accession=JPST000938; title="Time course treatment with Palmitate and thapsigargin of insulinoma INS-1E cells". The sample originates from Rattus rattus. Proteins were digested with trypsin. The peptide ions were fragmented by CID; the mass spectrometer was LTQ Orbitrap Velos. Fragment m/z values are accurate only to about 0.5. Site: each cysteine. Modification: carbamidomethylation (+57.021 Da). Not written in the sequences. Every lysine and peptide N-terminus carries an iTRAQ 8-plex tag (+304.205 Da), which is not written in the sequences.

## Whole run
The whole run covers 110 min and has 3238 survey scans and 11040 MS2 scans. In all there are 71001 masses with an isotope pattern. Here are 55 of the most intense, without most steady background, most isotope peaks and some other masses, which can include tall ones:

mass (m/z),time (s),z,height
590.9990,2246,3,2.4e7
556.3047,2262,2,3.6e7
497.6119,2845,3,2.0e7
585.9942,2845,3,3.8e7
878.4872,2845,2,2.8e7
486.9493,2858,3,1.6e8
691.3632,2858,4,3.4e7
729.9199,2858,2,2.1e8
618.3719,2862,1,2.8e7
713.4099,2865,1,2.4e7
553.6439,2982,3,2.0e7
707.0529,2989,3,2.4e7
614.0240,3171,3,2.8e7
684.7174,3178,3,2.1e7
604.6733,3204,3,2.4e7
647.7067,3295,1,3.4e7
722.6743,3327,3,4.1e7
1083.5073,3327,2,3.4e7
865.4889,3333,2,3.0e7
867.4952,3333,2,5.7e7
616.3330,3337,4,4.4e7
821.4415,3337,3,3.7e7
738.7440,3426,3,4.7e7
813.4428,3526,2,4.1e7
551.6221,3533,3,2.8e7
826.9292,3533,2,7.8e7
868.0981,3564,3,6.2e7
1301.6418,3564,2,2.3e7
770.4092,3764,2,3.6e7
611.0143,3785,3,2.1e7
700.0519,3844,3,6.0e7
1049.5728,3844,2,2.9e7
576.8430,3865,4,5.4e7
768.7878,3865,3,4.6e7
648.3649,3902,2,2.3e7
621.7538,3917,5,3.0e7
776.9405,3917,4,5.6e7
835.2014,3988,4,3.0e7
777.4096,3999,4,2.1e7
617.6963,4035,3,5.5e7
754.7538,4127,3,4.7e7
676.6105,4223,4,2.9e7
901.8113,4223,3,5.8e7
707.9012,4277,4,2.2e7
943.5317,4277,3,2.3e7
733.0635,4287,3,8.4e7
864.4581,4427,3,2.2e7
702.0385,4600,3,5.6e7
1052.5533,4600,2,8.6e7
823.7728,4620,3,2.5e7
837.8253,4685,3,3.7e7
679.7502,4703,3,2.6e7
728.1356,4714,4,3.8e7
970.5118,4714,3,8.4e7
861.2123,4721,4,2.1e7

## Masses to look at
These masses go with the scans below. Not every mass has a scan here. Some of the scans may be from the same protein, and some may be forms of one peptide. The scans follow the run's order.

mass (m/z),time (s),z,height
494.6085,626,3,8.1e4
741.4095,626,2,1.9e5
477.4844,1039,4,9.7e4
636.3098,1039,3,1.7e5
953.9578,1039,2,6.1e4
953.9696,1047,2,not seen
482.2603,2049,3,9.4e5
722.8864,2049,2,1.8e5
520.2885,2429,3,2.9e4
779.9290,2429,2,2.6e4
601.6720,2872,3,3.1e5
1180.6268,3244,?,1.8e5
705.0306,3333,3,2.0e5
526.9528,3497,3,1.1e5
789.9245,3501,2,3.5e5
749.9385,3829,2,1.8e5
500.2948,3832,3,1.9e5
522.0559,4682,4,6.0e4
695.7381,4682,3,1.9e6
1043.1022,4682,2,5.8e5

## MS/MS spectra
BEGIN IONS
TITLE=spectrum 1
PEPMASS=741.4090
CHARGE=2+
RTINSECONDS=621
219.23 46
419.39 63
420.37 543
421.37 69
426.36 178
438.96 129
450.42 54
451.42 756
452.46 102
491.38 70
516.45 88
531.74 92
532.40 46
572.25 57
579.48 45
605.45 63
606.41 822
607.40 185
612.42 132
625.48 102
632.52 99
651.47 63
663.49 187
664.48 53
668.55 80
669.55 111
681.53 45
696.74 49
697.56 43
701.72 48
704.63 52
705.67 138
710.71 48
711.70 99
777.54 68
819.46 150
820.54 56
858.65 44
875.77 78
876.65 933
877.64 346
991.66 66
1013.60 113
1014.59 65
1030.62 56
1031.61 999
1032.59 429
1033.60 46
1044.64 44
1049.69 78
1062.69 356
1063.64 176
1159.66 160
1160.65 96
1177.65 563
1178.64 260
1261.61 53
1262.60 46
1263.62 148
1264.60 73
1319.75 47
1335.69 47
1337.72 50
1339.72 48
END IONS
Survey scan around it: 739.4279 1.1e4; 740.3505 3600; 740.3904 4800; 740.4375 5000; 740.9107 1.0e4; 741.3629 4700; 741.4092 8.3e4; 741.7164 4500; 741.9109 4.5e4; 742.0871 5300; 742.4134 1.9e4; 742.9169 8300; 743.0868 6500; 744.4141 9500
Sequence: DADGRPDK
P(correct): 0.99
Protein: Ubiquitin carboxyl-terminal hydrolase 15 (Usp15, Q9R085, Rattus norvegicus)
Peak identities: {"b(7)": 1031.61, "y(5)": 876.65, "b(3)": 606.41, "y(1)": 451.42, "b(1)": 420.37, "b(7) iso1": 1032.59, "y(7)": 1062.69, "y(5) iso1": 877.64, "y(3)": 663.49, "b(3) iso1": 607.40, "y(7) iso1": 1063.64, "b(5) or y(4)": 819.46, "y(5)^2": 438.96, "b(7)-18": 1013.60, "y(1) iso1": 452.46, "y(7)^2": 531.74, "b(7)^2": 516.45, "b(2)": 491.38, "b(1) iso1": 421.37, "y(6)": 991.66, "y(3) iso1": 664.48, "y(5)-18": 858.65, "y(7)-18": 1044.64}

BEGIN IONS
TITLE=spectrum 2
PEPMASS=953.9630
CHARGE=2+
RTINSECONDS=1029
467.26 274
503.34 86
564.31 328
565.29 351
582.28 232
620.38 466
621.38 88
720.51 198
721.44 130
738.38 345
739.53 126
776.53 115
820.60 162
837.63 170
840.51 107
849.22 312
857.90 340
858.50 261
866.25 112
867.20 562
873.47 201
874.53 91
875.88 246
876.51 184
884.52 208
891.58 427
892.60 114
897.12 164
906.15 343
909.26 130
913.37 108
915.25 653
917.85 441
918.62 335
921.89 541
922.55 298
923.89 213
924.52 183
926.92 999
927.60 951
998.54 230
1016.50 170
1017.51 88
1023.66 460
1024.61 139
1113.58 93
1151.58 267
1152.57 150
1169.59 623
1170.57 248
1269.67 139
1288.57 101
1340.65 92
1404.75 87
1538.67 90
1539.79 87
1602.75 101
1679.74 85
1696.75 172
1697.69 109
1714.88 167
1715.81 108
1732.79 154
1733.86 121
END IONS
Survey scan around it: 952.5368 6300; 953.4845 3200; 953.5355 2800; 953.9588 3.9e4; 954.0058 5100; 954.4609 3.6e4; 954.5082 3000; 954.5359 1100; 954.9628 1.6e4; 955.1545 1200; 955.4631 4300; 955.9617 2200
Sequence: SIDRDYDRDYER
P(correct): 0.99
Protein: Tight junction protein 2 (Tjp2, A0ABK0LFN1, Rattus norvegicus)
Peak identities: {"b(7)": 1169.59, "b(11)^2": 867.20, "b(3)": 620.38, "b(5)": 891.58, "y(4)-17": 565.29, "y(5)": 738.38, "y(4)-18": 564.31, "y(3)": 467.26, "b(7)-18": 1151.58, "b(7) iso1": 1170.57, "y(4)": 582.28, "b(5)-18": 873.47, "y(7)": 1016.50, "b(11)-18": 1714.88, "b(11)": 1732.79, "y(5) iso1": 739.53, "b(11) iso1": 1733.86, "b(4)": 776.53, "b(5) iso1": 892.60, "b(3) iso1": 621.38, "y(7) iso1": 1017.51}

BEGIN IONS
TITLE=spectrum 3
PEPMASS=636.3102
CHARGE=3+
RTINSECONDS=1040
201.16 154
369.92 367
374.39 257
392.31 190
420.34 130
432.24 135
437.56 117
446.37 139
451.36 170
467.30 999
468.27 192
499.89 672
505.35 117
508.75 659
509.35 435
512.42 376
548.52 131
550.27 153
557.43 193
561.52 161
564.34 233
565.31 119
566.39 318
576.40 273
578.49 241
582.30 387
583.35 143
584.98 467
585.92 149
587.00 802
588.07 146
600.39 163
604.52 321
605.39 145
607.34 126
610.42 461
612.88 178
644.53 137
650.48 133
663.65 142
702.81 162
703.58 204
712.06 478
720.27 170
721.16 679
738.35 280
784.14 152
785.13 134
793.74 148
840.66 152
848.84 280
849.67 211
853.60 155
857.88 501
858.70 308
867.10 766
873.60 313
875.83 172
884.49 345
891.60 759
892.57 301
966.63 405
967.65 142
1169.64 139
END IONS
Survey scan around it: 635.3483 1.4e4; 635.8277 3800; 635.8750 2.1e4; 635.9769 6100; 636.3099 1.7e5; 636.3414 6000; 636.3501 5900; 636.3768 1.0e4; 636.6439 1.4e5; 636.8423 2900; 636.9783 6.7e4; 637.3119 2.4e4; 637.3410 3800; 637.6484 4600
Same neutral mass as scan 2, at another charge and at about the same time. Shared peaks include that scan's b(5), b(7), b(11)^2, y(3), y(4) and y(5).
Sequence: SIDRDYDRDYER
P(correct): 0.99
Protein: Tight junction protein 2 (Tjp2, A0ABK0LFN1, Rattus norvegicus)
Peak identities: {"y(3)": 467.30, "b(11)^2": 867.10, "b(5)": 891.60, "b(9)^2": 721.16, "y(7)^2": 508.75, "b(9)-18^2": 712.06, "y(4)": 582.30, "y(5)^2": 369.92, "y(8)^2": 566.39, "b(5)-18": 873.60, "b(5) iso1": 892.57, "y(5)": 738.35, "b(7)-18^2": 576.40, "b(11)^3": 578.49, "y(4)-18": 564.34, "y(8)-18^2": 557.43, "y(3) iso1": 468.27, "b(1)": 392.31, "y(6)": 853.60, "y(4) iso1": 583.35, "b(8)^2": 663.65, "b(7)": 1169.64, "b(5)^2": 446.37, "y(9)^2": 644.53, "b(2)": 505.35}

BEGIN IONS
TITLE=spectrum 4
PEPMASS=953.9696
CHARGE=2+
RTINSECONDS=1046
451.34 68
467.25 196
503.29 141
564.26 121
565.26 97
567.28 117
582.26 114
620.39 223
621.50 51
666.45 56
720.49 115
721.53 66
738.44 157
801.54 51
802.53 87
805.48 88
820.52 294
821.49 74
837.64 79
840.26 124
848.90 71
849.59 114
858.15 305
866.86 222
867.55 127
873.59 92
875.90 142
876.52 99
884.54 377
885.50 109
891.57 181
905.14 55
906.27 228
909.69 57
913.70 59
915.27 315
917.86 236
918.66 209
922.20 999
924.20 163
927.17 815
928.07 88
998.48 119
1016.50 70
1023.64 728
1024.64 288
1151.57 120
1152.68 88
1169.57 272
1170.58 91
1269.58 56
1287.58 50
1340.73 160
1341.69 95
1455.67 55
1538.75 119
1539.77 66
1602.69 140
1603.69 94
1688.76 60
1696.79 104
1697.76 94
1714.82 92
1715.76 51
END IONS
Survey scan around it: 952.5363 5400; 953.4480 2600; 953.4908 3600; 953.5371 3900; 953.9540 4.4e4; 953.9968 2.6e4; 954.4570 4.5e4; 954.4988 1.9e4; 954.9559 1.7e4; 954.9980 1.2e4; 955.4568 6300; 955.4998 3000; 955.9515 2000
The same precursor as scan 2 and at about the same time. Recurring here: that scan's b(3), b(5), b(7), y(3), y(4), y(5) and y(7).
Sequence: SIDRDYDRDYER
P(correct): 0.90
Protein: Tight junction protein 2 (Tjp2, A0ABK0LFN1, Rattus norvegicus)
Peak identities: {"b(11)-18^2": 858.15, "b(7)": 1169.57, "b(3)": 620.39, "y(3)": 467.25, "b(5)": 891.57, "y(5)": 738.44, "y(4)-18": 564.26, "b(7)-18": 1151.57, "y(7)-18": 998.48, "y(4)": 582.26, "b(11)-18": 1714.82, "b(5)-18": 873.59, "b(7) iso1": 1170.58, "b(7)-18 iso1": 1152.68, "b(10)^2": 802.53, "y(7)": 1016.50, "y(9)-18": 1269.58, "b(3) iso1": 621.50, "y(9)": 1287.58}

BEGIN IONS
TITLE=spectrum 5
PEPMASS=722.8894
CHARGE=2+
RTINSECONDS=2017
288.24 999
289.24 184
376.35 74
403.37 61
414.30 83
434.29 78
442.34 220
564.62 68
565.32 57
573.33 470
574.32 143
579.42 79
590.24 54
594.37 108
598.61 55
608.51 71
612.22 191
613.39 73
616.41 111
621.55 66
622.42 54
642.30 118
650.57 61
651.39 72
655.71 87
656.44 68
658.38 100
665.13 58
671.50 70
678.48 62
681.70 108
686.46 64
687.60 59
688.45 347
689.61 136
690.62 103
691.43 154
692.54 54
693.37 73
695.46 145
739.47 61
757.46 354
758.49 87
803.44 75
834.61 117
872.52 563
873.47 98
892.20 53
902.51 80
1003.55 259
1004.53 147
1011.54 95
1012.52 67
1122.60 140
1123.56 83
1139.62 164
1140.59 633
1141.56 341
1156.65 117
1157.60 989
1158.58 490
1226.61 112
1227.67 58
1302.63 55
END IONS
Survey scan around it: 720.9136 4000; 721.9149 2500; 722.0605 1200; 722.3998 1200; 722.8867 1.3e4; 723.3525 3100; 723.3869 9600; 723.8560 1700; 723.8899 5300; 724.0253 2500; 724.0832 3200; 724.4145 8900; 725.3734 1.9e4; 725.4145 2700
Sequence: HTVDDGLDIR
P(correct): 0.99
Protein: Cullin-associated NEDD8-dissociated protein 1 (Cand1, P97536, Rattus norvegicus)
Peak identities: {"y(2)": 288.24, "b(8)": 1157.60, "b(5)": 872.52, "b(8) iso1": 1158.58, "y(5)": 573.33, "b(4)": 757.46, "y(6)": 688.45, "y(9)": 1003.55, "b(1)": 442.34, "b(8)-18": 1139.62, "y(9) iso1": 1004.53, "y(5) iso1": 574.32, "y(6) iso1": 689.61, "b(3)": 642.30, "b(5) iso1": 873.47, "b(4) iso1": 758.49, "a(1)": 414.30, "y(8)": 902.51, "y(7)": 803.44, "y(6)-17": 671.50, "b(4)-18": 739.47, "y(3)": 403.37}

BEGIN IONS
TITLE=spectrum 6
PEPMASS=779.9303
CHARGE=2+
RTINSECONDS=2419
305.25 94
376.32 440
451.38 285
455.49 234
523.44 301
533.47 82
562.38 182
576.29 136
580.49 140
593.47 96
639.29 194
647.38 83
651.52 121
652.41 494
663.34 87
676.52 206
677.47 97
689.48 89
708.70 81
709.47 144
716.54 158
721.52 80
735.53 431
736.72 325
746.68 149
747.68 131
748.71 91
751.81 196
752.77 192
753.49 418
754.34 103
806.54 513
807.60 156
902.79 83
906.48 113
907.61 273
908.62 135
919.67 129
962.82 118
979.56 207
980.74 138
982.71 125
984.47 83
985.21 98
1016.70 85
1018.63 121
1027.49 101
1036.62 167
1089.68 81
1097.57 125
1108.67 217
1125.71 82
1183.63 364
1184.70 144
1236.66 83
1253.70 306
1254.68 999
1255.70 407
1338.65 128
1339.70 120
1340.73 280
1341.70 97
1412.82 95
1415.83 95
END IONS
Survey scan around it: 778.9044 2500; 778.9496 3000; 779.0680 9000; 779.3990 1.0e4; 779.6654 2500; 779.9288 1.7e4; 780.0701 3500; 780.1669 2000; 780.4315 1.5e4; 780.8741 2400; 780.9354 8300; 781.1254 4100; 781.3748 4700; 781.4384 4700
Sequence: AFETPEEK
P(correct): 0.99
Protein: Splicing factor Cactin (Cactin, B2GUU0, Rattus norvegicus)
Peak identities: {"y(4)": 806.54, "b(3)": 652.41, "b(1)": 376.32, "b(4)-18": 735.53, "b(4)": 753.49, "y(7)": 1183.63, "b(2)": 523.44, "y(1)": 451.38, "y(5)": 907.61, "b(7)": 1108.67, "b(6)": 979.56, "y(2)-18": 562.38, "y(6)": 1036.62, "y(4) iso1": 807.60, "y(7) iso1": 1184.70, "y(3)": 709.47, "y(2)": 580.49, "b(6) iso1": 980.74, "y(5) iso1": 908.62, "y(6)-18": 1018.63, "b(4) iso1": 754.34}

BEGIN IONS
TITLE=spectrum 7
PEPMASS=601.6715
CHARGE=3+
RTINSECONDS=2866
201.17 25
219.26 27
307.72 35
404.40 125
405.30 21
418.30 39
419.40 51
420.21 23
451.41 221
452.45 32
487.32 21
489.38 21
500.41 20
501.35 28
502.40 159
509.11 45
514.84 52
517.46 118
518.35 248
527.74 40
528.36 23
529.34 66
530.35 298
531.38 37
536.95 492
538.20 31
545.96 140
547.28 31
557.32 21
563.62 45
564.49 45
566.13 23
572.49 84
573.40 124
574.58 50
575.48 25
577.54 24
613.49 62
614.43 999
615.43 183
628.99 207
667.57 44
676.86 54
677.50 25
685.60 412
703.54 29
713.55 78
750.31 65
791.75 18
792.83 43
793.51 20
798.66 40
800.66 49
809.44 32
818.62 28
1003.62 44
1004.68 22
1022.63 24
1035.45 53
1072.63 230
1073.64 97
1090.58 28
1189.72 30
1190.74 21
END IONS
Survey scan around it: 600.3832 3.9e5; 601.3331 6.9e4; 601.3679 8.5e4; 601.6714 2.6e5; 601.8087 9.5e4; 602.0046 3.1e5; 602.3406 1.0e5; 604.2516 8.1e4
Sequence: VIGEDGQSVYK
P(correct): 0.99
Protein: Serine/threonine-protein kinase TBK1 (Tbk1, D4A7D3, Rattus norvegicus)
Peak identities: {"y(2)": 614.43, "b(8)-18^2": 536.95, "b(4)-18": 685.60, "b(8)-18": 1072.63, "y(1)": 451.41, "b(7)^2": 502.40, "b(8)^2": 545.96, "b(1)": 404.40, "b(2)": 517.46, "b(8)-18 iso1": 1073.64, "y(3)": 713.55, "y(4)": 800.66, "b(7)": 1003.62, "y(1) iso1": 452.45, "b(9)": 1189.72, "b(4)": 703.54, "b(8)": 1090.58, "b(5)": 818.62, "b(7) iso1": 1004.68, "b(9) iso1": 1190.74, "a(2)": 489.38, "b(1) iso1": 405.30}

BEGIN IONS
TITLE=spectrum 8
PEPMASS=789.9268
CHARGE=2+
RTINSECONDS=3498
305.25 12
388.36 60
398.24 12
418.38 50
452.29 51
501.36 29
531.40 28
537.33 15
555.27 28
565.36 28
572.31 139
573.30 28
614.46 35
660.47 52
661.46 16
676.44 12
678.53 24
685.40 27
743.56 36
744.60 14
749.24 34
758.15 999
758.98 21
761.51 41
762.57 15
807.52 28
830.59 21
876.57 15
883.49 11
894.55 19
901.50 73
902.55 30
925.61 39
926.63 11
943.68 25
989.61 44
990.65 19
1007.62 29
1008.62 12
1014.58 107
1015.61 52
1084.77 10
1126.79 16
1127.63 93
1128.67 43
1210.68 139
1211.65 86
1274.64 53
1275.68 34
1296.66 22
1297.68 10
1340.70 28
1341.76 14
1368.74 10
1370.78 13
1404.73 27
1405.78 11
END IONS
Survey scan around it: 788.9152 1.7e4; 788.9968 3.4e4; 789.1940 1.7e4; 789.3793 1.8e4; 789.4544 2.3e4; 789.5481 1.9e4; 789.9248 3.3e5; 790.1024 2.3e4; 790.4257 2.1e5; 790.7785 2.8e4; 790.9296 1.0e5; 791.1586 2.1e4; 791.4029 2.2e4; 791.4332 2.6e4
Sequence: M(+15.99)ILESIPNADR
P(correct): 0.99
Protein: N-alpha-acetyltransferase 35, NatC auxiliary subunit (Naa35, Q6DKG0, Rattus norvegicus)
Peak identities: {"y(5)": 572.31, "y(9)": 1014.58, "y(10)": 1127.63, "y(8)": 901.50, "b(3)-18": 660.47, "y(9) iso1": 1015.61, "b(1)": 452.29, "b(6)-18": 989.61, "y(10) iso1": 1128.67, "y(8) iso1": 902.55, "b(6)": 1007.62, "b(4)": 807.52, "y(5) iso1": 573.30, "b(2)": 565.36, "y(5)-17": 555.27, "b(10)": 1404.73, "y(6)": 685.40, "b(3)": 678.53, "b(6)-18 iso1": 990.65, "b(5)": 894.55, "b(3)-18 iso1": 661.46, "b(5)-18": 876.57, "b(6) iso1": 1008.62, "y(8)-18": 883.49, "b(10) iso1": 1405.78}

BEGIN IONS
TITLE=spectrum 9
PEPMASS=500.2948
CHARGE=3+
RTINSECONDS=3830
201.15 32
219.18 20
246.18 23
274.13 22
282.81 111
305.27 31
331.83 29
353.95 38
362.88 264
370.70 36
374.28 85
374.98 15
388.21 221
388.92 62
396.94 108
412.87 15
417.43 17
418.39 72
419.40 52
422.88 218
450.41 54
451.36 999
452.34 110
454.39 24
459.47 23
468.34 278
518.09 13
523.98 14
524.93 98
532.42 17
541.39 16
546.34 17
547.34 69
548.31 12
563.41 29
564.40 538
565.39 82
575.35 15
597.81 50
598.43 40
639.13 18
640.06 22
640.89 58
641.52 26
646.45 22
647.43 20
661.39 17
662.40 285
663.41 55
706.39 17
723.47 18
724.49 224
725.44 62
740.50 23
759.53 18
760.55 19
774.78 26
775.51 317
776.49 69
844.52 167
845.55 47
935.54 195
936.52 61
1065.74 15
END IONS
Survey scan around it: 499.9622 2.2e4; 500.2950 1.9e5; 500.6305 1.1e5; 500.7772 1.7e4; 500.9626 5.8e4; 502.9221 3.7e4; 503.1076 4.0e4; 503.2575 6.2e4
Sequence: LEDICLK
P(correct): 0.95
Protein: Calmodulin-regulated spectrin-associated protein 2 (Camsap2, D4AEC2, Rattus norvegicus)
Peak identities: {"y(1)": 451.36, "y(2)": 564.40, "b(4)": 775.51, "b(3)": 662.40, "y(3)^2": 362.88, "y(3)": 724.49, "b(4)^2": 388.21, "b(5)": 935.54, "y(2)^2": 282.81, "y(1) iso1": 452.34, "b(6)^2": 524.93, "y(2) iso1": 565.39, "b(1)": 418.39, "b(4) iso1": 776.49, "b(2)": 547.34, "y(3) iso1": 725.44, "b(5) iso1": 936.52, "b(3) iso1": 663.41, "b(5)-18^2": 459.47, "b(2) iso1": 548.31}

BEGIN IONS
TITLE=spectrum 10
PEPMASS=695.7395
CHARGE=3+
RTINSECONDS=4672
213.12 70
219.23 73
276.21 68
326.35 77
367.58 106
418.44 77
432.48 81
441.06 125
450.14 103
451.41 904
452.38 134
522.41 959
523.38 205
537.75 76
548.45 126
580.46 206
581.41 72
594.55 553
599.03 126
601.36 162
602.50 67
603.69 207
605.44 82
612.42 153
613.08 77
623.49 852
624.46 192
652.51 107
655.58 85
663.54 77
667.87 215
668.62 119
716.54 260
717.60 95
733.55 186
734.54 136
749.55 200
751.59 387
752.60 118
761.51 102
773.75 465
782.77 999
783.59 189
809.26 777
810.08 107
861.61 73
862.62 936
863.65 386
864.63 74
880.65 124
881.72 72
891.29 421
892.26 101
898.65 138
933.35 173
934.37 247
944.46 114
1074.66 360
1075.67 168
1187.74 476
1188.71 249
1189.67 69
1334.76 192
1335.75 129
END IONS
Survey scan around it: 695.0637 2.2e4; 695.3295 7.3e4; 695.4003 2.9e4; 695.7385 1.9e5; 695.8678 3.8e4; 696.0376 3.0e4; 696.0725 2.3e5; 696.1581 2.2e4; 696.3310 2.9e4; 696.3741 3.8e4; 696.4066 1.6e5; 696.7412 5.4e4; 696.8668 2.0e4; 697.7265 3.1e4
Sequence: LTTELPDLFQTAK
P(correct): 0.99
Protein: Tight junction protein 2 (Tjp2, A0ABK0LFN1, Rattus norvegicus)
Peak identities: {"b(11)^2": 782.77, "y(2)": 522.41, "b(5)": 862.62, "y(1)": 451.41, "y(3)": 623.49, "b(12)-18^2": 809.26, "b(8)^2": 594.55, "b(8)": 1187.74, "b(11)-18^2": 773.75, "y(4)": 751.59, "b(5) iso1": 863.65, "b(7)": 1074.66, "b(8) iso1": 1188.71, "b(9)^2": 667.87, "y(2) iso1": 523.38, "b(4)": 749.55, "b(9)": 1334.76, "y(3) iso1": 624.46, "y(10)^2 or y(4)-18": 733.55, "b(7) iso1": 1075.67, "y(8)^2": 612.42, "y(5)": 898.65, "y(1) iso1": 452.38, "b(9) iso1": 1335.75, "y(5)-18": 880.65, "y(4) iso1": 752.60, "y(5)^2": 450.14, "y(3)-18": 605.44, "b(1)": 418.44, "b(7)^2": 537.75, "y(5)-18 iso1": 881.72}

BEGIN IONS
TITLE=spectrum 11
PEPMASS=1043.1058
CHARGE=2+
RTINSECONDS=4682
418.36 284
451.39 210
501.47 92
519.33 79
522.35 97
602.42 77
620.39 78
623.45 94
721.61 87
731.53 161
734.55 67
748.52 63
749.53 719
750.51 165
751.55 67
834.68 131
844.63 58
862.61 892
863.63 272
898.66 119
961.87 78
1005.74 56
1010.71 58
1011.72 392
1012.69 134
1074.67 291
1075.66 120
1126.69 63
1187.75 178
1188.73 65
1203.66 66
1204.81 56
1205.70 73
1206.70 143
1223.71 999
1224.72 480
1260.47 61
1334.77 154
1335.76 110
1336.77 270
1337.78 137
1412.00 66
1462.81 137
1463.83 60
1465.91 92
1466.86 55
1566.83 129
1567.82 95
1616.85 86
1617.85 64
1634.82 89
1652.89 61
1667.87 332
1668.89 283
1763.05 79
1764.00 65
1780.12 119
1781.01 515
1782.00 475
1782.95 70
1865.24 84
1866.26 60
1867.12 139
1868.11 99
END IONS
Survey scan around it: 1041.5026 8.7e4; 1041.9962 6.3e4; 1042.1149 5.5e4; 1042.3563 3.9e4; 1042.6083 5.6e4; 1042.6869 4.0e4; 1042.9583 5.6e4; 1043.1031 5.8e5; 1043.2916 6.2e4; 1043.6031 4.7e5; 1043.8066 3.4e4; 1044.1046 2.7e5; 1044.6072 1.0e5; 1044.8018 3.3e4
The same neutral mass as scan 10, at another charge and at about the same time. Shared peaks include that scan's b(7), b(8), b(9), y(1), y(2), y(3), y(4) and y(5).
Sequence: LTTELPDLFQTAK
P(correct): 0.99
Protein: Tight junction protein 2 (Tjp2, A0ABK0LFN1, Rattus norvegicus)
Peak identities: {"y(8)": 1223.71, "b(5)": 862.61, "b(4)": 749.53, "y(8) iso1": 1224.72, "y(6)": 1011.72, "y(12)": 1667.87, "b(7)": 1074.67, "b(1)": 418.36, "y(12) iso1": 1668.89, "b(5) iso1": 863.63, "y(9)": 1336.77, "y(1)": 451.39, "b(8)": 1187.75, "b(4) iso1": 750.51, "b(4)-18": 731.53, "b(9)": 1334.77, "y(8)-17": 1206.70, "b(10)": 1462.81, "y(9) iso1": 1337.78, "y(6) iso1": 1012.69, "y(12)^2 or a(5)": 834.68, "y(11)": 1566.83, "b(7) iso1": 1075.66, "y(5)": 898.66, "b(9) iso1": 1335.76, "y(2)": 522.35, "y(11) iso1": 1567.82, "y(3)": 623.45, "b(2)-18": 501.47, "y(10)": 1465.91, "b(12)": 1634.82, "a(4)": 721.61, "b(12)-18": 1616.85, "b(2)": 519.33, "b(3)": 620.39, "b(3)-18": 602.42, "y(8)-18": 1205.70, "y(4)-17": 734.55, "y(4)": 751.55, "b(8) iso1": 1188.73, "y(7)": 1126.69, "b(10) iso1": 1463.83, "b(5)-18": 844.63, "y(10) iso1": 1466.86}

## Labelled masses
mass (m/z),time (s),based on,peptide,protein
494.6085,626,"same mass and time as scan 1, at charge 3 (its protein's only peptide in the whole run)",DADGRPDK,Usp15 (rests on one peptide)
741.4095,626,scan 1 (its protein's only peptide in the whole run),DADGRPDK,Usp15 (rests on one peptide)
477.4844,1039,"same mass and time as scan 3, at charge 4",SIDRDYDRDYER,Tjp2
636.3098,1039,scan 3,SIDRDYDRDYER,Tjp2
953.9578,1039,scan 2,SIDRDYDRDYER,Tjp2
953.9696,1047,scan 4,SIDRDYDRDYER,Tjp2
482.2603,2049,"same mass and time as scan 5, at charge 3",HTVDDGLDIR,Cand1
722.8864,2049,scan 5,HTVDDGLDIR,Cand1
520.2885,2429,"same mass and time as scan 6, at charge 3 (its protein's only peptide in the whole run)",AFETPEEK,Cactin (rests on one peptide)
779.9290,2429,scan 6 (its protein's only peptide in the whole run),AFETPEEK,Cactin (rests on one peptide)
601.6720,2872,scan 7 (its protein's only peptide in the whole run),VIGEDGQSVYK,Tbk1 (rests on one peptide)
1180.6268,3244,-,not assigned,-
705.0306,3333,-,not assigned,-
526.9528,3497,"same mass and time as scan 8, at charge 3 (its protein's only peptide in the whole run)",M(+15.99)ILESIPNADR,Naa35 (rests on one peptide)
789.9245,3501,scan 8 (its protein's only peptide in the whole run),M(+15.99)ILESIPNADR,Naa35 (rests on one peptide)
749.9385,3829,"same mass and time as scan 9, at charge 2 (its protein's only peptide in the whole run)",LEDICLK,Camsap2 (rests on one peptide)
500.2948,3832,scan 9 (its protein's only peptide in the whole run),LEDICLK,Camsap2 (rests on one peptide)
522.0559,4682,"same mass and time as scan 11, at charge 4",LTTELPDLFQTAK,Tjp2
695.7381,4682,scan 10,LTTELPDLFQTAK,Tjp2
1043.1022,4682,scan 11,LTTELPDLFQTAK,Tjp2

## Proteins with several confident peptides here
- Scans 2, 3, 4, 10 and 11: 2 peptides of Tight junction protein 2 (Tjp2, A0ABK0LFN1, Rattus norvegicus). These scans cover residues 281-292 and 795-807 of its 1234 residues.